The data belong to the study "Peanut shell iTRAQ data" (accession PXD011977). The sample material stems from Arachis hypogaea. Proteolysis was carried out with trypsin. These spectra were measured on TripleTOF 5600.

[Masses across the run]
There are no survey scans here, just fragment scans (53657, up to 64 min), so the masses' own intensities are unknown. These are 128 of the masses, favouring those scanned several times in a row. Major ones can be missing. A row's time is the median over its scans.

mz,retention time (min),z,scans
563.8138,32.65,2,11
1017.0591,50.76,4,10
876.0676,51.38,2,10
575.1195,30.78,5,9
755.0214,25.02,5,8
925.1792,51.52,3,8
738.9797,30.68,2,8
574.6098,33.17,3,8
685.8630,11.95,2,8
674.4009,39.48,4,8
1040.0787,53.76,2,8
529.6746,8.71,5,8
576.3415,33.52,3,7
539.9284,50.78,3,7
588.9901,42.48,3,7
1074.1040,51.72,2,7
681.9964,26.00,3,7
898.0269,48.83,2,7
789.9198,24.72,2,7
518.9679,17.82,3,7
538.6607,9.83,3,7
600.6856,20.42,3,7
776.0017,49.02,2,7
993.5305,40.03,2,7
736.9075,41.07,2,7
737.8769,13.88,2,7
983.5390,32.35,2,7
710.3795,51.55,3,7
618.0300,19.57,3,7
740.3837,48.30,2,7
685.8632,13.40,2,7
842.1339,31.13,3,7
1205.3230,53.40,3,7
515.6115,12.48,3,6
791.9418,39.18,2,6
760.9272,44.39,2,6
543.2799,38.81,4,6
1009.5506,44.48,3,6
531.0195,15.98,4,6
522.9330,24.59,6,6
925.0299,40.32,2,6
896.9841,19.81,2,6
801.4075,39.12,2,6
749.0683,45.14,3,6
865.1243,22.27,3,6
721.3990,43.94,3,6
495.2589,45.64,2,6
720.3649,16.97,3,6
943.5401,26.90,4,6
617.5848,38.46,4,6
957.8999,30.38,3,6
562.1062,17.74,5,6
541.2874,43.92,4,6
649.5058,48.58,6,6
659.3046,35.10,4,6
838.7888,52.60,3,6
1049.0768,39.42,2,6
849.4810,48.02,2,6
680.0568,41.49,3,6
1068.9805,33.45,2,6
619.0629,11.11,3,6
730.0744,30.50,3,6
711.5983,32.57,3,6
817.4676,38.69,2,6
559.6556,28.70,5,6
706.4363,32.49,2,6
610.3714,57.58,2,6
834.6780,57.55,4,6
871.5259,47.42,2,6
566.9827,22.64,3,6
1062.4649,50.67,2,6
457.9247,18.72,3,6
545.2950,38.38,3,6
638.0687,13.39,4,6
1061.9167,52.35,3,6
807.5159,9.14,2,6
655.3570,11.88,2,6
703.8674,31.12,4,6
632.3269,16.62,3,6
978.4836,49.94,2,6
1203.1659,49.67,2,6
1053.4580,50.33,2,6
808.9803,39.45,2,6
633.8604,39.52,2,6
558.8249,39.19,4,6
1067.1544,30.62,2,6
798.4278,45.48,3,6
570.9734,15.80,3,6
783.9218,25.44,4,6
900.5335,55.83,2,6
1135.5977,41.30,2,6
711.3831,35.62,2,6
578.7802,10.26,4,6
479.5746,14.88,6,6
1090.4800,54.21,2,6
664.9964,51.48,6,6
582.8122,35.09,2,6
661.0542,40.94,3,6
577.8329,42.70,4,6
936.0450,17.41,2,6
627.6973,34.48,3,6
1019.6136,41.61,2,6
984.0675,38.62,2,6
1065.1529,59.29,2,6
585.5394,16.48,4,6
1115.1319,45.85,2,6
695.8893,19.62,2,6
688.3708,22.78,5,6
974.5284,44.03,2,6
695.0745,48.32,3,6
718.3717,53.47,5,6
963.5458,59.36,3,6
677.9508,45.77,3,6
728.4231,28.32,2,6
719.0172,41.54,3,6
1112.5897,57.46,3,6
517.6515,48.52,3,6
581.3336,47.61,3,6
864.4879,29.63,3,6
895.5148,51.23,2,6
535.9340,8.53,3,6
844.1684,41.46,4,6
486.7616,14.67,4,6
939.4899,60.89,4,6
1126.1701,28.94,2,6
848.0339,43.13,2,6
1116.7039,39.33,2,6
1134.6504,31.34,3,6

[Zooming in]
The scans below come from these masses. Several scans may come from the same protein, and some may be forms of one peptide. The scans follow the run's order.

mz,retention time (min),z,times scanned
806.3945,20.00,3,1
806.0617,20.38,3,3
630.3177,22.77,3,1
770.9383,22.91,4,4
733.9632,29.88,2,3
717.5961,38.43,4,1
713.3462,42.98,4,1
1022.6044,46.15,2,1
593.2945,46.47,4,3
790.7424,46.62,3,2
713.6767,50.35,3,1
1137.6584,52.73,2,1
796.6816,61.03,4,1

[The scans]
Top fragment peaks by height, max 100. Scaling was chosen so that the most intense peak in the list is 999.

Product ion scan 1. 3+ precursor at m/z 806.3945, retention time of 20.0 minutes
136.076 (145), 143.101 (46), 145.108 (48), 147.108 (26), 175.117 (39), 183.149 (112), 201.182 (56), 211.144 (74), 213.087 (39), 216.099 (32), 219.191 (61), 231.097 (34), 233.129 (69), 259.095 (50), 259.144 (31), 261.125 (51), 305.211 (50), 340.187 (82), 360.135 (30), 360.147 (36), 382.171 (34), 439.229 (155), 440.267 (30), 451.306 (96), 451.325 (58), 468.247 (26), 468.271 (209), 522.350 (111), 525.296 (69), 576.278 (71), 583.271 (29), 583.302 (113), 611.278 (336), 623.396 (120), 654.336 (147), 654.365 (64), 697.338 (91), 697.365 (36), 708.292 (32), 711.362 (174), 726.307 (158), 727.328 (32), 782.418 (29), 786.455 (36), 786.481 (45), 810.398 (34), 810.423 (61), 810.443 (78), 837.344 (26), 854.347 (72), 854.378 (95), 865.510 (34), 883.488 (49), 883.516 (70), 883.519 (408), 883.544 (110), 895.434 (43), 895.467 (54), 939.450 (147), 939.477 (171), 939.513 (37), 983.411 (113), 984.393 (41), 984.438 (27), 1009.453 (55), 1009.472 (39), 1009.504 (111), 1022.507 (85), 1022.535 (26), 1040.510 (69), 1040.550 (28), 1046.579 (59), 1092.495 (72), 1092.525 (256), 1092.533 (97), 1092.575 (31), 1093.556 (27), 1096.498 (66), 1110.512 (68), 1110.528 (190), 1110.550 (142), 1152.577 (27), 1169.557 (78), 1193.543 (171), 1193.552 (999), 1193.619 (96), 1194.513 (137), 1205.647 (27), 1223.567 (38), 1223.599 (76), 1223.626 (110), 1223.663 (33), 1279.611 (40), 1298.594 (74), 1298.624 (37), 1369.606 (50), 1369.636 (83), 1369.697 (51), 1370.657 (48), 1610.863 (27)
Interpretation: [iTRAQ8plex]-YGEGPSNTLPLEQN[Deamidated]GDYTR picked at isotope +1 - 0.90
Protein: Nucleoside phosphorylase domain-containing protein (Ahy_B10g104911, A0A444X720)
Peak assignments: 175.12: y(1) +R | 439.23: y(3) +YT | 611.28: y(5) +GD | 726.31: y(6) +N[Deamidated] | 854.38: y(7) +Q | 983.41: y(8) +E | 1096.50: y(9) +L | 1193.54: y(10) +P | 468.27: b(1) +[iTRAQ8plex]-Y | 525.30: b(2) +G | 654.34: b(3) +E | 711.36: b(4) +G | 895.43: b(6) +PS | 1009.50: b(7) +N | 1110.53: b(8) +T | 1223.63: b(9) +L | 259.14: y(2)-NH3 | 708.29: y(6)-H2O | 837.34: y(7)-NH3 | 1092.53: b(8)-H2O | 340.19: PLE internal | 468.25: PLEQ internal | 583.27: PLEQN[Deamidated] internal | 136.08: Y immonium | 305.21: whole tag

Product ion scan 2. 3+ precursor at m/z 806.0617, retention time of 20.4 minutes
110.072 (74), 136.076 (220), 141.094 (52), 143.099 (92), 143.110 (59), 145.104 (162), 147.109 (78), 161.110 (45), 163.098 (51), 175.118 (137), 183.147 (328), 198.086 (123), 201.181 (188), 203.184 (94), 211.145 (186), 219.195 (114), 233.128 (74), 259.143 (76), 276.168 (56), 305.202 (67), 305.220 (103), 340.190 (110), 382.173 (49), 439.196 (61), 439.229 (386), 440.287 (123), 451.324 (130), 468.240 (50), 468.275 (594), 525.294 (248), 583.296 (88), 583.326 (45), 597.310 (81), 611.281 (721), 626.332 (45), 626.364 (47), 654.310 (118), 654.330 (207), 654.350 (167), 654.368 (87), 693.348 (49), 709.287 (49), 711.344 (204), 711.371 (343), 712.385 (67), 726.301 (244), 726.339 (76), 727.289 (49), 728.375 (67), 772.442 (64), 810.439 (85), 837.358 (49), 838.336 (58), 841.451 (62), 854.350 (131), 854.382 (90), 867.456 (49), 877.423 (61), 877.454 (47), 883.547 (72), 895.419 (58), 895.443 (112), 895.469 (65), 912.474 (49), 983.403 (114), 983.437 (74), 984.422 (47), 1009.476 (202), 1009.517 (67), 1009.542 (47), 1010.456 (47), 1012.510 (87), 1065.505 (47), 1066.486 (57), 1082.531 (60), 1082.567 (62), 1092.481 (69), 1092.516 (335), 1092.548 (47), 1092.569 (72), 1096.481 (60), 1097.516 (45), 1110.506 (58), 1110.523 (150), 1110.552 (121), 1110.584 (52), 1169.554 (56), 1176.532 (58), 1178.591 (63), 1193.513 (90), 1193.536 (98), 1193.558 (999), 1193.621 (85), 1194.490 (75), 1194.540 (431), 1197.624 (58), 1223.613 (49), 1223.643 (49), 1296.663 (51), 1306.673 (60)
Interpretation: [iTRAQ8plex]-YGEGPSNTLPLEQN[Deamidated]GDYTR - 0.99
Protein: Nucleoside phosphorylase domain-containing protein (Ahy_B10g104911, A0A444X720)
Peak assignments: 175.12: y(1) +R | 276.17: y(2) +T | 439.23: y(3) +Y | 611.28: y(5) +GD | 726.30: y(6) +N[Deamidated] | 854.35: y(7) +Q | 983.40: y(8) +E | 1096.48: y(9) +L | 1193.54: y(10) +P | 468.28: b(1) +[iTRAQ8plex]-Y | 525.29: b(2) +G | 711.37: b(4) +EG | 895.44: b(6) +PS | 1009.48: b(7) +N | 1110.52: b(8) +T | 1223.61: b(9) +L | 259.14: y(2)-NH3 | 709.29: y(6)-NH3 | 1176.53: y(10)-NH3 | 693.35: b(4)-H2O | 877.42: b(6)-H2O | 1092.52: b(8)-H2O | 440.29: a(1) | 1082.53: a(8) | 468.24: PLEQ internal | 136.08: Y immonium

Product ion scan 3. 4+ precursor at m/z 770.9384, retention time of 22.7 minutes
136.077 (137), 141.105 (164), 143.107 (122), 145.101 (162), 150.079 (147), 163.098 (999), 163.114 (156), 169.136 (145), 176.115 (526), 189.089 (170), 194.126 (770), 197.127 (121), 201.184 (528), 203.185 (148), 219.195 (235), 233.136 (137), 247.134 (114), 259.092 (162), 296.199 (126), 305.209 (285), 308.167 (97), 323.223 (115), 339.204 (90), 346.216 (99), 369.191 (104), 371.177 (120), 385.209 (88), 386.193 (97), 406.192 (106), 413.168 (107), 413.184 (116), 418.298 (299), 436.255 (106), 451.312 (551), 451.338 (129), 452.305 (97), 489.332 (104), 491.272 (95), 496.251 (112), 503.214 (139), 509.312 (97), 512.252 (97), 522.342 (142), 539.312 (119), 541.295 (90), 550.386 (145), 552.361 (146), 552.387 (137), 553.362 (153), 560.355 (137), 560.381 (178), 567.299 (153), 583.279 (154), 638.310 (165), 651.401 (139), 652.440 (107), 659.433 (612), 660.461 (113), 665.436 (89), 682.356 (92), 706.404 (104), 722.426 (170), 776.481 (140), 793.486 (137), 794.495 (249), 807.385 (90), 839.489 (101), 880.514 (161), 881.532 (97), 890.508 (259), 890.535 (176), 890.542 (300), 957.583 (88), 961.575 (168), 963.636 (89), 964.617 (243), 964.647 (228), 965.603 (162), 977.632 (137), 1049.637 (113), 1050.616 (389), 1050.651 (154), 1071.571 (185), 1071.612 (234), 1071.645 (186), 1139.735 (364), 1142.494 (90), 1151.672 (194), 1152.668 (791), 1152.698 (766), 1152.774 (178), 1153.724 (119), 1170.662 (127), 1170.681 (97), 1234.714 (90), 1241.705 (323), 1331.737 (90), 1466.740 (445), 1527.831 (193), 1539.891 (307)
Interpretation: [iTRAQ8plex]-LAAVPSGGGGVAVAAAPVAGGGGAAPAAEAK[iTRAQ8plex] - 0.99
Protein: 60S acidic ribosomal protein (Ahy_A01g004004, A0A445EUK7)
Peak assignments: 451.31: y(1) +K[iTRAQ8plex] | 651.40: y(3) +EA | 722.43: y(4) +A | 793.49: y(5) +A | 890.54: y(6) +P | 961.58: y(7) +A | 1331.74: y(13) | 1527.83: y(15) +PV | 418.30: b(1) +[iTRAQ8plex]-L | 489.33: b(2) +A | 560.38: b(3) +A | 659.43: b(4) +V | 957.58: b(8) | 1071.61: b(10) +GG | 1170.68: b(11) +V | 1241.71: b(12) +A | 1152.67: b(11)-H2O | 339.20: AAVP internal

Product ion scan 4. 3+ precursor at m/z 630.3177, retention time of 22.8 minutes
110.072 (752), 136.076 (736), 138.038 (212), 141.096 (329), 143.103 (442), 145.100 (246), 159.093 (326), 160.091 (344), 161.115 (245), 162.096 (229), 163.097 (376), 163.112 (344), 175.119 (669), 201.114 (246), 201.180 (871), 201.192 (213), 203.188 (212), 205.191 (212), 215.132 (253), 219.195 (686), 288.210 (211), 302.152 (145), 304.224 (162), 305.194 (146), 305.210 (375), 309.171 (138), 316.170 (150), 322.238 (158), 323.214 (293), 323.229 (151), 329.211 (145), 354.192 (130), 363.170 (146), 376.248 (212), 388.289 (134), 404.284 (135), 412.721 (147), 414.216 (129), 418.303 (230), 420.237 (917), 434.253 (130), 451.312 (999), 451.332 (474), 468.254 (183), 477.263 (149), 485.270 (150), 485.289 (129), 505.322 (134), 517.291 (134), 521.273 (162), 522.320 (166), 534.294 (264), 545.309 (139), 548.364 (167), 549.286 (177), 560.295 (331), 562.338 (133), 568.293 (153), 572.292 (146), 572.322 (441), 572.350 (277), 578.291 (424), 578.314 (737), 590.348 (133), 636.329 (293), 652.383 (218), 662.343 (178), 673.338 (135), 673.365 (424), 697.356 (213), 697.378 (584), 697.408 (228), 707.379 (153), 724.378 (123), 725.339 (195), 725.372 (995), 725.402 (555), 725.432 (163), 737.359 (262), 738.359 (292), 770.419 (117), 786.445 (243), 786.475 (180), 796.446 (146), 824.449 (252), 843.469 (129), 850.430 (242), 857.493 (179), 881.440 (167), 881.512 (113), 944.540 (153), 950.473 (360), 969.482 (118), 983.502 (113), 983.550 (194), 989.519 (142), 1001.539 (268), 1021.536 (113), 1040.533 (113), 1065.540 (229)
Interpretation: [iTRAQ8plex]-DTGFVGSALTSNM[Oxidation]IR - 0.99
Protein: Methanethiol oxidase (Ahy_B04g069106, A0A444ZBQ0)
Peak assignments: 175.12: y(1) +R | 549.29: y(4) +NM[Oxidation]I | 737.36: y(6) +TS | 850.43: y(7) +L | 1065.54: y(10) +GSA | 420.24: b(1) +[iTRAQ8plex]-D | 578.31: b(3) +TG | 725.37: b(4) +F | 824.45: b(5) +V | 673.37: y(6)-CH4SO | 786.45: y(7)-CH4SO | 1001.54: y(10)-CH4SO | 560.30: b(3)-H2O | 707.38: b(4)-H2O | 950.47: b(7)-H2O | 1021.54: b(8)-H2O | 697.38: a(4) | 796.45: a(5) | 305.21: whole tag

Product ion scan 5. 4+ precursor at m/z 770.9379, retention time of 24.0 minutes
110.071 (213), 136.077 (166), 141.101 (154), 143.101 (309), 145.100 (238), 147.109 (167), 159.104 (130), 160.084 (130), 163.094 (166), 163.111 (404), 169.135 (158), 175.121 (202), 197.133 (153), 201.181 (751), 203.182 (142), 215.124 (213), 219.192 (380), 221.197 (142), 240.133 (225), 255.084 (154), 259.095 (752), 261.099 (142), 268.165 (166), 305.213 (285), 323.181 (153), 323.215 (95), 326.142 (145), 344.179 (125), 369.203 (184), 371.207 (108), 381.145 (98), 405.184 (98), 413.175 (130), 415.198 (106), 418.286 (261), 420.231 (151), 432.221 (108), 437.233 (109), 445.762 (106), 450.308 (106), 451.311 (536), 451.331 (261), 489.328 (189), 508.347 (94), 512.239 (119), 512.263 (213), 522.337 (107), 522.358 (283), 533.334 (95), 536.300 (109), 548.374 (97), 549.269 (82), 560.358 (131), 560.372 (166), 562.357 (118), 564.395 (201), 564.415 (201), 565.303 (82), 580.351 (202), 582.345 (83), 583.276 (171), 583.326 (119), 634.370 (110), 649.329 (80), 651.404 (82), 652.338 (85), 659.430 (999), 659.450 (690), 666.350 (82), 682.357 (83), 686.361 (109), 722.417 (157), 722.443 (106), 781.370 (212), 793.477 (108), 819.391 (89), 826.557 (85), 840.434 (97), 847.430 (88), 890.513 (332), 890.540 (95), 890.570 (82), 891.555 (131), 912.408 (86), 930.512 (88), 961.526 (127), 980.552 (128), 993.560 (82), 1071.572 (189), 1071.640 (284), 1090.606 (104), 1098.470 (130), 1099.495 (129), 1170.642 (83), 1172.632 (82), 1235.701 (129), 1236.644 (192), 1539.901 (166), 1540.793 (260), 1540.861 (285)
The same precursor as scan 3. The peaks in common include that scan's b(2), b(3), b(4), y(1), y(3), y(4) and y(5).
Interpretation: [iTRAQ8plex]-LAAVPSGGGGVAVAAAPVAGGGGAAPAAEAK[iTRAQ8plex] - 0.90
Protein: 60S acidic ribosomal protein (Ahy_A01g004004, A0A445EUK7)
Peak assignments: 451.31: y(1) +K[iTRAQ8plex] | 522.36: y(2) +A | 651.40: y(3) +E | 722.44: y(4) +A | 793.48: y(5) +A | 890.51: y(6) +P | 445.76: y(6) 2+ | 489.33: b(2) +[iTRAQ8plex]-LA | 560.37: b(3) +A | 659.43: b(4) +V | 634.37: y(3)-NH3 | 536.30: y(9)-H2O 2+ | 565.30: y(10)-NH3 2+ | 1540.86: p 2+ | 305.21: whole tag

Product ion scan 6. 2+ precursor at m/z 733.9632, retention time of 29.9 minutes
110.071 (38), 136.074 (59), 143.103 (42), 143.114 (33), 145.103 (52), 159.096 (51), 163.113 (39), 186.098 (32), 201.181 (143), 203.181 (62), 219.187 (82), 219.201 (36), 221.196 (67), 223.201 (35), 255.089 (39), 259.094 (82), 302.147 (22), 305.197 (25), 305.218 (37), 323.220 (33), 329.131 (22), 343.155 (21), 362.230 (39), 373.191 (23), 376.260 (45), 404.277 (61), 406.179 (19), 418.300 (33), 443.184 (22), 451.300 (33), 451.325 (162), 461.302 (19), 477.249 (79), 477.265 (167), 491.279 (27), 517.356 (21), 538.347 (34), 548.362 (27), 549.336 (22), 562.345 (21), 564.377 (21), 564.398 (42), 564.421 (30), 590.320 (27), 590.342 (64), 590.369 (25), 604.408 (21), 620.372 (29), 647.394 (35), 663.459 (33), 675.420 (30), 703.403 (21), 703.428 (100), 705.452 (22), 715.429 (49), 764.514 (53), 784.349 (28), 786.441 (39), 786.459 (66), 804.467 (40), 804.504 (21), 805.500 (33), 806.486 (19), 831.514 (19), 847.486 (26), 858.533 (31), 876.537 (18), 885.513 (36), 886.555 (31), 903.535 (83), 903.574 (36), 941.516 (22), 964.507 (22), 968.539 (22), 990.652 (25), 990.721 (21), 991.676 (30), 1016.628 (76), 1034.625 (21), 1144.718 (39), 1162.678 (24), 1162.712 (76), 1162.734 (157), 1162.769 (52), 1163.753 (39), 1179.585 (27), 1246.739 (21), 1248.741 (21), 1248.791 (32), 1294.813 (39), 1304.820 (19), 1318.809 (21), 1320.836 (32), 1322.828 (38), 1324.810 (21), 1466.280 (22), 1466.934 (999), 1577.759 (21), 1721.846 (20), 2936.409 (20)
Interpretation: [iTRAQ8plex]-GDLLTVLK[iTRAQ8plex] - 0.99
Protein: ACB domain-containing protein (Ahy_A09g044692, A0A445BKI9)
Peak assignments: 451.33: y(1) +K[iTRAQ8plex] | 564.40: y(2) +L | 663.46: y(3) +V | 764.51: y(4) +T | 362.23: b(1) +[iTRAQ8plex]-G | 477.27: b(2) +D | 590.34: b(3) +L | 703.43: b(4) +L | 804.47: b(5) +T | 903.54: b(6) +V | 1016.63: b(7) +L | 786.46: b(5)-H2O | 885.51: b(6)-H2O | 562.35: a(3) | 1466.93: p

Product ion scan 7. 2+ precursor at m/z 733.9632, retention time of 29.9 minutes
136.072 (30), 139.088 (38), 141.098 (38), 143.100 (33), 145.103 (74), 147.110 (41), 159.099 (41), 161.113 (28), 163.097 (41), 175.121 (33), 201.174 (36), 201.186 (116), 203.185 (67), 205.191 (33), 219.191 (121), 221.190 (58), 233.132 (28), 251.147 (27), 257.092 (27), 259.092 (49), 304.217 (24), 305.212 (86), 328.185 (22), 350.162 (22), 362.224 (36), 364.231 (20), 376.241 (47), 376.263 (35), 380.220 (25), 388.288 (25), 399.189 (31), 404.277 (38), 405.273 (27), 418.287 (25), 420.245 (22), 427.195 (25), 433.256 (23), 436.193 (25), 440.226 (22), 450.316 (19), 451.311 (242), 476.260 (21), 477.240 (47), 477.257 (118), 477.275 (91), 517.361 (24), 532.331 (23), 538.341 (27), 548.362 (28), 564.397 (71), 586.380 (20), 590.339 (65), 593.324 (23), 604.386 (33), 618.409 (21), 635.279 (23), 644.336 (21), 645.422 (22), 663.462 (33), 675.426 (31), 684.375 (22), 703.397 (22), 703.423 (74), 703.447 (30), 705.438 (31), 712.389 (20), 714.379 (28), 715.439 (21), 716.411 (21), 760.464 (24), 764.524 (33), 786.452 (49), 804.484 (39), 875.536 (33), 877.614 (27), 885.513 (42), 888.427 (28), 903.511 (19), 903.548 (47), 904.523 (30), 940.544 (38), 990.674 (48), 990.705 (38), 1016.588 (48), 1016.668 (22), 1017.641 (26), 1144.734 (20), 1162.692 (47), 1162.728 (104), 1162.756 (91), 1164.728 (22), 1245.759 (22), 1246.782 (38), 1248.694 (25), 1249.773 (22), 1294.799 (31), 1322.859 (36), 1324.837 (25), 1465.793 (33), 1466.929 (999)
Same precursor as scan 6 and at about the same time. Recurring here: that scan's b(2), b(3), b(4), b(5), b(6), y(2), y(3) and y(4).
Interpretation: [iTRAQ8plex]-GDLLTVLK[iTRAQ8plex] - 0.99
Protein: ACB domain-containing protein (Ahy_A09g044692, A0A445BKI9)
Peak assignments: 451.31: y(1) +K[iTRAQ8plex] | 564.40: y(2) +L | 663.46: y(3) +V | 764.52: y(4) +T | 877.61: y(5) +L | 990.67: y(6) +L | 362.22: b(1) +[iTRAQ8plex]-G | 477.26: b(2) +D | 590.34: b(3) +L | 703.42: b(4) +L | 804.48: b(5) +T | 903.55: b(6) +V | 786.45: b(5)-H2O | 885.51: b(6)-H2O | 675.43: a(4) | 1466.93: p | 305.21: whole tag

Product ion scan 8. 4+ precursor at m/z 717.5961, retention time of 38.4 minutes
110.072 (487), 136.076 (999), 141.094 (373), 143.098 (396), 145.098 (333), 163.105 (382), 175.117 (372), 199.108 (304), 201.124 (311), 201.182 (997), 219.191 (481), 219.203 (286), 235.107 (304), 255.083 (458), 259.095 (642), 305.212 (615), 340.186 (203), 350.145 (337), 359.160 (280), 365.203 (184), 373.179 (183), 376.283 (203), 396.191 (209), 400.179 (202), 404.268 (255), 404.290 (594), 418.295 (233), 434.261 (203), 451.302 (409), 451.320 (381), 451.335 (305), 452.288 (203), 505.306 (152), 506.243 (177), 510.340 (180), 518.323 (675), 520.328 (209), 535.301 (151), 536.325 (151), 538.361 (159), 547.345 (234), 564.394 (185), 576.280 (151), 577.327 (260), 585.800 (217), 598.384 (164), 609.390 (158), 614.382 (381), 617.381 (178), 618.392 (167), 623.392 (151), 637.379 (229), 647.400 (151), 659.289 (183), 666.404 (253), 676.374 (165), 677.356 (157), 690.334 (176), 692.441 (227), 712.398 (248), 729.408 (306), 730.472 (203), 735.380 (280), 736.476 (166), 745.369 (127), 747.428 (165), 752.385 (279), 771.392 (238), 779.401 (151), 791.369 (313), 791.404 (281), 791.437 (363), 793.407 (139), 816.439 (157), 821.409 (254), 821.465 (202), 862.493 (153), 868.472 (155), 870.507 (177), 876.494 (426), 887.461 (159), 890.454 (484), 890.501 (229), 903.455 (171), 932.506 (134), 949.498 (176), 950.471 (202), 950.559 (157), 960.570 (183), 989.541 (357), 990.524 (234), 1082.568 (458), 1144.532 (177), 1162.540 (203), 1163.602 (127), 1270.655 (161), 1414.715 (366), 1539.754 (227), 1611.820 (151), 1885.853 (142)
Interpretation: not identified

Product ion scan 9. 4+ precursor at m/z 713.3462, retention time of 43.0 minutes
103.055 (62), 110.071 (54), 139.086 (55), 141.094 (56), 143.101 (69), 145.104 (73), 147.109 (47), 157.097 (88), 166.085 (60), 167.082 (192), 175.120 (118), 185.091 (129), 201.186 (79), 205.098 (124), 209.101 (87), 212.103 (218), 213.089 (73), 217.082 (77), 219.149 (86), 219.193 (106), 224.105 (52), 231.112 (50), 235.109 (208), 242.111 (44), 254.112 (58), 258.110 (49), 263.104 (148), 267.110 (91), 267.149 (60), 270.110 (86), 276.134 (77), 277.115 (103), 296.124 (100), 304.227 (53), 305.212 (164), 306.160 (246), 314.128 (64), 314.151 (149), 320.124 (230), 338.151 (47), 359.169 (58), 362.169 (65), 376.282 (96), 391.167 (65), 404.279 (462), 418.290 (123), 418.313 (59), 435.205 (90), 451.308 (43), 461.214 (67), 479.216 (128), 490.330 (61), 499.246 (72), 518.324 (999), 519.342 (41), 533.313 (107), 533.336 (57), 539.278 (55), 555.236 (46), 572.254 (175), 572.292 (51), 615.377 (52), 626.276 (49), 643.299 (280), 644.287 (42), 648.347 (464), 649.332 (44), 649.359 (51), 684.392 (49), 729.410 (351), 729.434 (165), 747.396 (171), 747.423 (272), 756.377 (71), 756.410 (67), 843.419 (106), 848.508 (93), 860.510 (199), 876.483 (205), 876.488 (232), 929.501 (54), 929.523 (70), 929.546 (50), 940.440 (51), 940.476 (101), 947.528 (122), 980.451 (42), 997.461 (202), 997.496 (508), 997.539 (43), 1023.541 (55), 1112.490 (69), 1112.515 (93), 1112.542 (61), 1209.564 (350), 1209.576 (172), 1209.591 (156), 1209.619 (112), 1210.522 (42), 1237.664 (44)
Interpretation: [iTRAQ8plex]-VNPNFFVDFGAEPDGPSLAHEMR - 0.99
Protein: Methanethiol oxidase (Ahy_B04g069106, A0A444ZBQ0)
Peak assignments: 175.12: y(1) +R | 306.16: y(2) +M | 435.21: y(3) +E | 572.25: y(4) +H | 643.30: y(5) +A | 756.38: y(6) +L | 843.42: y(7) +S | 940.48: y(8) +P | 997.50: y(9) +G | 499.25: y(9) 2+ | 1112.52: y(10) +D | 1209.56: y(11) +P | 404.28: b(1) +[iTRAQ8plex]-V | 518.32: b(2) +N | 615.38: b(3) +P | 729.41: b(4) +N | 876.49: b(5) +F | 1023.54: b(6) +F | 1237.66: b(8) +VD | 209.10: y(3)-H2O 2+ | 555.24: y(4)-NH3 | 626.28: y(5)-NH3 | 980.45: y(9)-NH3 | 376.28: a(1) | 490.33: a(2) | 224.11: GPS-H2O internal | 242.11: GPS internal | 258.11: GAE internal | 270.11: PDG internal | 276.13: FGA internal | 320.12: DFG internal | 359.17: PNF internal | 362.17: FVD internal | 110.07: H immonium | 305.21: whole tag

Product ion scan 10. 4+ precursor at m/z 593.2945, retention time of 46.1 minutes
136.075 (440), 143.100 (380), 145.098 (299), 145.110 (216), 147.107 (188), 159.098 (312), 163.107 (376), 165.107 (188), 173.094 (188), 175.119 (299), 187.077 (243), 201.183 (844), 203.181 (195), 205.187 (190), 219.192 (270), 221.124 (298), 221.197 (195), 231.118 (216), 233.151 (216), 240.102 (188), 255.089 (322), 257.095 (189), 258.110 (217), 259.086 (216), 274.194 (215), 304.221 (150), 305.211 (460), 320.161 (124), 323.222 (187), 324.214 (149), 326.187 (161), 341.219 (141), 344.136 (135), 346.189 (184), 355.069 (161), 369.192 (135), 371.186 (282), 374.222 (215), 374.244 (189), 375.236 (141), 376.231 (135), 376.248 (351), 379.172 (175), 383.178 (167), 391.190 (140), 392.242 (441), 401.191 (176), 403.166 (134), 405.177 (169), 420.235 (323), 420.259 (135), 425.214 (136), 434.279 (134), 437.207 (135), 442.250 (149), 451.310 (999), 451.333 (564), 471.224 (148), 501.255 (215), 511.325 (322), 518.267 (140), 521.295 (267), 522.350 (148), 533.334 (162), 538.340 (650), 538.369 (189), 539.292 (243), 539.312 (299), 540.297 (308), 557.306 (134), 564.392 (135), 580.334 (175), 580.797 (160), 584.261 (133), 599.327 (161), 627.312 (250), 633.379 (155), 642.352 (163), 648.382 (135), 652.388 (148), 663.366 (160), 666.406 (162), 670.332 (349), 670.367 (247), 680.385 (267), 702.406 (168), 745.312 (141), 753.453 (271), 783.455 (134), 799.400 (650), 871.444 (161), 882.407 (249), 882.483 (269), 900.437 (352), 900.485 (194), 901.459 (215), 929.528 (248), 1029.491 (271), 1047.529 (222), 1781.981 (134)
Interpretation: [iTRAQ8plex]-SFMETFQEIAESQSK[iTRAQ8plex] - 0.99
Protein: RanBD1 domain-containing protein (Ahy_A05g021797, A0A445CYJ3)
Peak assignments: 451.31: y(1) +K[iTRAQ8plex] | 538.34: y(2) +S | 666.41: y(3) +Q | 753.45: y(4) +S | 882.48: y(5) +E | 392.24: b(1) +[iTRAQ8plex]-S | 539.31: b(2) +F | 799.40: b(4) +ME | 900.44: b(5) +T | 1047.53: b(6) +F | 521.30: b(2)-H2O | 1029.49: b(6)-H2O | 511.33: a(2) | 642.35: a(3) | 405.18: FQE internal | 305.21: whole tag

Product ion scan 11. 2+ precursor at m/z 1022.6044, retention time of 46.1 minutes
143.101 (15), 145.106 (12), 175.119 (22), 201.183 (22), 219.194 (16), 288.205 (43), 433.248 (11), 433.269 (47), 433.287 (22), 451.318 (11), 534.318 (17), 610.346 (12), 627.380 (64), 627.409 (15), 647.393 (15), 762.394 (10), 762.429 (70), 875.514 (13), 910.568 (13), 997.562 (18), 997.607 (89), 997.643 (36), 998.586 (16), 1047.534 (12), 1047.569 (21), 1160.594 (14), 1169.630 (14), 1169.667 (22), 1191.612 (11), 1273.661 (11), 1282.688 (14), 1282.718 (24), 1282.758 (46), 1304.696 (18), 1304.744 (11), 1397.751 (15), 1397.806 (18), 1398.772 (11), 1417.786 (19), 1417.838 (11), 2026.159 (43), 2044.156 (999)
Interpretation: [iTRAQ8plex]-QTLDLGDSGLLPLEIR - 0.99
Protein: a variant or close relative of Methanethiol oxidase (Ahy_B04g069106, A0A444ZBQ0)
Peak assignments: 175.12: y(1) +R | 288.21: y(2) +I | 627.38: y(5) +PLE | 910.57: y(8) +GLL | 997.61: y(9) +S | 1169.67: y(11) +GD | 1282.72: y(12) +L | 1397.75: y(13) +D | 433.27: b(1) +[iTRAQ8plex]-Q | 534.32: b(2) +T | 647.39: b(3) +L | 762.43: b(4) +D | 875.51: b(5) +L | 1047.57: b(7) +GD | 1191.61: b(9) +SG | 1304.70: b(10) +L | 1417.79: b(11) +L | 610.35: y(5)-NH3 | 2044.16: p

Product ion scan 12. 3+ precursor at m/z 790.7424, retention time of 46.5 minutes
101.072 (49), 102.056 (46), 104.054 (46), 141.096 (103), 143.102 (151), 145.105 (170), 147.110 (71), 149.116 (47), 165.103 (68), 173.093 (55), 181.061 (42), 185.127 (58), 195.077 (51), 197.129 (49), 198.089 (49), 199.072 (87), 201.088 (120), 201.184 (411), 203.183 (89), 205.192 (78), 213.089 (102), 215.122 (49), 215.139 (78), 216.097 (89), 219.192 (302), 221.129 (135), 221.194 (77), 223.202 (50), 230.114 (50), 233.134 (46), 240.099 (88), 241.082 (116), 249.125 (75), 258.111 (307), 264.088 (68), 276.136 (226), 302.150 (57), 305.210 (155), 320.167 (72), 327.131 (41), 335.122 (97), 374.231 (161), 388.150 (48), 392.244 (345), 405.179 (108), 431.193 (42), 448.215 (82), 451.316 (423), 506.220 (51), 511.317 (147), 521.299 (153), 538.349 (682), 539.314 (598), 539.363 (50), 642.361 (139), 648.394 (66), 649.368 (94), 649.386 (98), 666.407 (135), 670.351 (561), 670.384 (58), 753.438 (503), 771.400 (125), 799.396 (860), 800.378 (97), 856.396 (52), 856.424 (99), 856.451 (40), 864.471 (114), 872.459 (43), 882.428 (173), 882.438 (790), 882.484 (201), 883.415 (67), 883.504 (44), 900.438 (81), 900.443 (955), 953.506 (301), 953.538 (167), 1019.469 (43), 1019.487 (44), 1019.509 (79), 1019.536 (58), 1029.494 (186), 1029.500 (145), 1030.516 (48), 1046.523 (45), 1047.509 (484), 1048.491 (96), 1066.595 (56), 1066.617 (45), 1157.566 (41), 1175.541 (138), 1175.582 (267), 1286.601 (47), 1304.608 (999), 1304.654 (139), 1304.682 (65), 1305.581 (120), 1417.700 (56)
Same neutral mass as scan 10, at another charge and at about the same time. Recurring here: that scan's b(4), b(5), b(6), y(1), y(2), y(3), y(4) and y(5).
Interpretation: [iTRAQ8plex]-SFMETFQEIAESQSK[iTRAQ8plex] - 0.99
Protein: RanBD1 domain-containing protein (Ahy_A05g021797, A0A445CYJ3)
Peak assignments: 451.32: y(1) +K[iTRAQ8plex] | 538.35: y(2) +S | 666.41: y(3) +Q | 753.44: y(4) +S | 882.48: y(5) +E | 1066.60: y(7) +IA | 392.24: b(1) +[iTRAQ8plex]-S | 539.31: b(2) +F | 670.35: b(3) +M | 799.40: b(4) +E | 900.44: b(5) +T | 1047.51: b(6) +F | 1175.58: b(7) +Q | 1304.61: b(8) +E | 1417.70: b(9) +I | 648.39: y(3)-H2O | 649.39: y(3)-NH3 | 864.47: y(5)-H2O | 521.30: b(2)-H2O | 882.44: b(5)-H2O | 1029.50: b(6)-H2O | 1157.57: b(7)-H2O | 1286.60: b(8)-H2O | 511.32: a(2) | 642.36: a(3) | 771.40: a(4) | 1019.51: a(6) | 173.09: AE-CO internal | 185.13: IA internal | 198.09: SQ-H2O internal | 201.09: AE internal | 216.10: SQ internal | 276.14: FQ internal | 405.18: FQE internal | 506.22: ETFQ internal | 101.07: Q immonium | 102.06: E immonium | 104.05: M immonium | 305.21: whole tag

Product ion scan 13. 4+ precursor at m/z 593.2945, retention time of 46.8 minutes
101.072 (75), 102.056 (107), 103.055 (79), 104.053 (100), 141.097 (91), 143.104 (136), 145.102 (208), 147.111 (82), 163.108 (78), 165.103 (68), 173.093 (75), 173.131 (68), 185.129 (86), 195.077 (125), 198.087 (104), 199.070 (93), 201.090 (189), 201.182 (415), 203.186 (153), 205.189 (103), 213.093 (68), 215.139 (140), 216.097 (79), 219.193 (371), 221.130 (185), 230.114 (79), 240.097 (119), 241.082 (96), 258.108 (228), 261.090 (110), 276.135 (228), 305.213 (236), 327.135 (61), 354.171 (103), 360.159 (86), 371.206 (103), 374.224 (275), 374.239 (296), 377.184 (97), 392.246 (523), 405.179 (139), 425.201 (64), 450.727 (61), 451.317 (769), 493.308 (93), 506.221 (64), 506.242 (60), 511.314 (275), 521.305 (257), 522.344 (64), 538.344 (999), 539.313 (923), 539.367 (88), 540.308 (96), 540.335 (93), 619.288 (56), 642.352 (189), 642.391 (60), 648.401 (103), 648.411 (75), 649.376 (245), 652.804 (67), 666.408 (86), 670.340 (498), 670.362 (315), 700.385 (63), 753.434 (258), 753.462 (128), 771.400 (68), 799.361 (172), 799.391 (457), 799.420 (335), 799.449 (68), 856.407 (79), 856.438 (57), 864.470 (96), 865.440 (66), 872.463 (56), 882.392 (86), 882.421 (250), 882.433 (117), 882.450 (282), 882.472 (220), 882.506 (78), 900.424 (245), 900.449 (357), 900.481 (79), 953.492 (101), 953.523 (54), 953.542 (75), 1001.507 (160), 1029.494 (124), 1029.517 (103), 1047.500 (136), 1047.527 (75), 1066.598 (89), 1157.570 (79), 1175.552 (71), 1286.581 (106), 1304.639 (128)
Same precursor as scan 10. Shared peaks include scan 10's b(1), b(2), b(4), b(5), y(1), y(2), y(3) and y(5).
Interpretation: [iTRAQ8plex]-SFMETFQEIAESQSK[iTRAQ8plex] - 0.99
Protein: RanBD1 domain-containing protein (Ahy_A05g021797, A0A445CYJ3)
Peak assignments: 451.32: y(1) +K[iTRAQ8plex] | 538.34: y(2) +S | 666.41: y(3) +Q | 753.43: y(4) +S | 882.47: y(5) +E | 953.52: y(6) +A | 1066.60: y(7) +I | 392.25: b(1) +[iTRAQ8plex]-S | 539.31: b(2) +F | 670.36: b(3) +M | 799.39: b(4) +E | 900.45: b(5) +T | 1047.50: b(6) +F | 1175.55: b(7) +Q | 1304.64: b(8) +E | 648.40: y(3)-H2O | 649.38: y(3)-NH3 | 864.47: y(5)-H2O | 865.44: y(5)-NH3 | 521.31: b(2)-H2O | 882.43: b(5)-H2O | 1029.49: b(6)-H2O | 1157.57: b(7)-H2O | 1286.58: b(8)-H2O | 511.31: a(2) | 642.35: a(3) | 771.40: a(4) | 185.13: IA internal | 198.09: SQ-H2O internal | 216.10: SQ internal | 230.11: QE-CO internal | 240.10: QE-H2O internal | 258.11: QE internal | 261.09: ME internal | 276.14: FQ internal | 377.18: TFQ internal | 405.18: FQE internal | 506.22: ETFQ internal | 102.06: E immonium | 104.05: M immonium | 305.21: whole tag

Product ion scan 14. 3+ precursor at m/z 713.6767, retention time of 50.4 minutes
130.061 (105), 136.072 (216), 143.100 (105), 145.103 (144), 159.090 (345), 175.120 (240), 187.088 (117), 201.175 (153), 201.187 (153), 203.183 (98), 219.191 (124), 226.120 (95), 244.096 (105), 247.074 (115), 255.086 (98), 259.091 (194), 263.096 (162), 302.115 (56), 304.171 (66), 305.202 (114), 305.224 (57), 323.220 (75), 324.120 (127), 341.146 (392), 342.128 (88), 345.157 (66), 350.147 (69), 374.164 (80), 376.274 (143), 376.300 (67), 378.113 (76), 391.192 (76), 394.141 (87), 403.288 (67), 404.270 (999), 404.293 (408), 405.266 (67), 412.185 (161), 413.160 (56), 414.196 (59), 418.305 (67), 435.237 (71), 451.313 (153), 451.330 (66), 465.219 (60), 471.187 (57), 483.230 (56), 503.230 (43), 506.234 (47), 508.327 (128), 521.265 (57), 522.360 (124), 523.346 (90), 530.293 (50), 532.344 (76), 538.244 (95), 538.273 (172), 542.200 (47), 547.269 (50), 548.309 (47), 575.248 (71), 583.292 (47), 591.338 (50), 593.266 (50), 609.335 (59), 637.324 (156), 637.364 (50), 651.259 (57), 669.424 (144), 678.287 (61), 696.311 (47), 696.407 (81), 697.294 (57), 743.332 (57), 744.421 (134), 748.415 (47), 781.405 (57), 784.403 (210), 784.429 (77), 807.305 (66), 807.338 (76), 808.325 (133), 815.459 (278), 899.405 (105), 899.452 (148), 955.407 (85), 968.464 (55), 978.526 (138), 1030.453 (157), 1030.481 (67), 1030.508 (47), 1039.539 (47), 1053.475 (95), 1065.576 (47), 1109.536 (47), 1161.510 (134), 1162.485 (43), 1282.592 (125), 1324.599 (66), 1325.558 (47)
Interpretation: [iTRAQ8plex]-VPQDAYMMDFVFSER - 0.90
Protein: starch synthase (Ahy_A01g000799, A0A445EL48)
Peak assignments: 175.12: y(1) +R | 391.19: y(3) +SE | 637.32: y(5) +VF | 784.40: y(6) +F | 1030.45: y(8) +MD | 1161.51: y(9) +M | 744.42: b(4) | 815.46: b(5) +A | 978.53: b(6) +Y | 374.16: y(3)-NH3

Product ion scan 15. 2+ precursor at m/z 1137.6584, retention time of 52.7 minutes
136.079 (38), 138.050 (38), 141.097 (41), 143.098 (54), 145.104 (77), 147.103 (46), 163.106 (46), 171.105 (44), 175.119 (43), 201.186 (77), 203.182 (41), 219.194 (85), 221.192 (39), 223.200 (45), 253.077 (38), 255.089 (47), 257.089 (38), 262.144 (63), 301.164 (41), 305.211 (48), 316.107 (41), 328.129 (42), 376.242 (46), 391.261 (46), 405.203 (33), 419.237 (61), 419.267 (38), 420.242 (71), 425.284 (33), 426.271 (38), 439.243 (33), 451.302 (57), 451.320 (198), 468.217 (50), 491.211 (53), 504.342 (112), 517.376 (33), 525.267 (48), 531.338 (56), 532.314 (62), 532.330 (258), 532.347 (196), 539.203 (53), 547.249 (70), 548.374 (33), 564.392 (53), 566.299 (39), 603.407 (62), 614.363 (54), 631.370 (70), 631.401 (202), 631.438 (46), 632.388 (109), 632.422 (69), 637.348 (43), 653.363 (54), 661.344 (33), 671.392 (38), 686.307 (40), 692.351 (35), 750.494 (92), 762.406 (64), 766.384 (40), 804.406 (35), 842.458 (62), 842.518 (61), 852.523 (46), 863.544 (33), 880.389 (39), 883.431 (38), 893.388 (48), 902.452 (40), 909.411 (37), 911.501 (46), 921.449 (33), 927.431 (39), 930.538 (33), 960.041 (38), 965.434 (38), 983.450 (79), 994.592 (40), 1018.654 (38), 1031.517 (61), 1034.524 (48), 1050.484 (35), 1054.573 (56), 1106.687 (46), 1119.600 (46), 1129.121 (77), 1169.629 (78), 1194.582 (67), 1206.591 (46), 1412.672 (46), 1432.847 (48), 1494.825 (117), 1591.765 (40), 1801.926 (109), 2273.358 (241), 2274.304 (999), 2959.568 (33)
Interpretation: [iTRAQ8plex]-NLVPNPDDLELWLK[iTRAQ8plex] - 0.99
Protein: Isomerase-like protein (Q45W70)
Peak assignments: 451.32: y(1) +K[iTRAQ8plex] | 564.39: y(2) +L | 750.49: y(3) +W | 419.27: b(1) +[iTRAQ8plex]-N | 532.35: b(2) +L | 631.40: b(3) +V | 842.52: b(5) +PN | 1054.57: b(7) +PD | 1169.63: b(8) +D | 391.26: a(1) | 504.34: a(2) | 603.41: a(3) | 1129.12: p-NH3 2+ | 2274.30: p

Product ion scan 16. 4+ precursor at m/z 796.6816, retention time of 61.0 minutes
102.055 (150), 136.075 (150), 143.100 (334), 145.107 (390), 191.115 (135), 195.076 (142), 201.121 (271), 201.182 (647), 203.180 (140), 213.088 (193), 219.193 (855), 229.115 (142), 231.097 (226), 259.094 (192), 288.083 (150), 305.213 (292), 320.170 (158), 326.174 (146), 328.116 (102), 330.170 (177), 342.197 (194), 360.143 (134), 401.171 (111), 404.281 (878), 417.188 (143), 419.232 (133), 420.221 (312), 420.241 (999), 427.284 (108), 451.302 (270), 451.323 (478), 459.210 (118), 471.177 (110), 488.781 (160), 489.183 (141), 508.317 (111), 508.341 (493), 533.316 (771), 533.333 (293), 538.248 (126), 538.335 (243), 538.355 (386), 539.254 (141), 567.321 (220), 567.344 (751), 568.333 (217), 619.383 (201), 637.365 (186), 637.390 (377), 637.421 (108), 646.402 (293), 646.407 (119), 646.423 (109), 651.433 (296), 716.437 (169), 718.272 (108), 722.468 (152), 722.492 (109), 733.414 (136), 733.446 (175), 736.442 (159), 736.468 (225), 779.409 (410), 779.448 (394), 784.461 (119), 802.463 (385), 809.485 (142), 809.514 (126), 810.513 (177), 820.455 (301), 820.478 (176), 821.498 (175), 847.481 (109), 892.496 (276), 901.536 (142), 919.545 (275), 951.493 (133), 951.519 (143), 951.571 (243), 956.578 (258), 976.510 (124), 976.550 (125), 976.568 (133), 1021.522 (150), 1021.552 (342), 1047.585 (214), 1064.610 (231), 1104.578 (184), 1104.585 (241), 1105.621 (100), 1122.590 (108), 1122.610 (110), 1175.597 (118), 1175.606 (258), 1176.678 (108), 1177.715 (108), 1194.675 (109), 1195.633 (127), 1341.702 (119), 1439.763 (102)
Interpretation: [iTRAQ8plex]-N[Deamidated]ILSSVGAEADDGMIDLLLSQVEGK[iTRAQ8plex] - 0.99
Protein: 60S acidic ribosomal protein (Ahy_A01g004004, A0A445EUK7)
Peak assignments: 451.32: y(1) +K[iTRAQ8plex] | 508.34: y(2) +G | 637.39: y(3) +E | 736.44: y(4) +V | 1064.61: y(7) +LSQ | 1177.72: y(8) +L | 1104.58: y(18) 2+ | 420.24: b(1) +[iTRAQ8plex]-N[Deamidated] | 533.32: b(2) +I | 646.41: b(3) +L | 733.45: b(4) +S | 820.48: b(5) +S | 919.55: b(6) +V | 976.57: b(7) +G | 1047.59: b(8) +A | 619.38: y(3)-H2O | 847.48: y(5)-NH3 | 802.46: b(5)-H2O | 901.54: b(6)-H2O | 288.08: DDG internal | 102.06: E immonium | 305.21: whole tag

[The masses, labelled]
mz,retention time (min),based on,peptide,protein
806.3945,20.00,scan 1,[iTRAQ8plex]-YGEGPSNTLPLEQN[Deamidated]GDYTR picked at isotope +1,Nucleoside phosphorylase domain-containing protein (A0A444X720)
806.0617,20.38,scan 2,[iTRAQ8plex]-YGEGPSNTLPLEQN[Deamidated]GDYTR,Nucleoside phosphorylase domain-containing protein (A0A444X720)
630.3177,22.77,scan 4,[iTRAQ8plex]-DTGFVGSALTSNM[Oxidation]IR,Methanethiol oxidase (A0A444ZBQ0)
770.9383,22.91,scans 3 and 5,[iTRAQ8plex]-LAAVPSGGGGVAVAAAPVAGGGGAAPAAEAK[iTRAQ8plex],60S acidic ribosomal protein (A0A445EUK7)
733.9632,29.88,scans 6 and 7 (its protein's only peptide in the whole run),[iTRAQ8plex]-GDLLTVLK[iTRAQ8plex],ACB domain-containing protein (A0A445BKI9) (rests on one peptide)
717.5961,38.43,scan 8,unknown,-
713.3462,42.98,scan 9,[iTRAQ8plex]-VNPNFFVDFGAEPDGPSLAHEMR,Methanethiol oxidase (A0A444ZBQ0)
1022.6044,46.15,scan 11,[iTRAQ8plex]-QTLDLGDSGLLPLEIR,a variant or close relative of Methanethiol oxidase (A0A444ZBQ0)
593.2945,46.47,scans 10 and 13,[iTRAQ8plex]-SFMETFQEIAESQSK[iTRAQ8plex],RanBD1 domain-containing protein (A0A445CYJ3)
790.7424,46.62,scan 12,[iTRAQ8plex]-SFMETFQEIAESQSK[iTRAQ8plex],RanBD1 domain-containing protein (A0A445CYJ3)
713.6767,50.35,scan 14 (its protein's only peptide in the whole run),[iTRAQ8plex]-VPQDAYMMDFVFSER,starch synthase (A0A445EL48) (rests on one peptide)
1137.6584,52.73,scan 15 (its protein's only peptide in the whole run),[iTRAQ8plex]-NLVPNPDDLELWLK[iTRAQ8plex],Isomerase-like protein (Q45W70) (rests on one peptide)
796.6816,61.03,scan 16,[iTRAQ8plex]-N[Deamidated]ILSSVGAEADDGMIDLLLSQVEGK[iTRAQ8plex],60S acidic ribosomal protein (A0A445EUK7)

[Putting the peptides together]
- Scans 3, 5 and 16: 2 peptides of 60S acidic ribosomal protein (Ahy_A01g004004, A0A445EUK7). These scans cover residues 25-49 and 62-92 of its 113 residues.
- Scans 4, 9 and 11: 3 peptides of Methanethiol oxidase (Ahy_B04g069106, A0A444ZBQ0) or of its close relatives.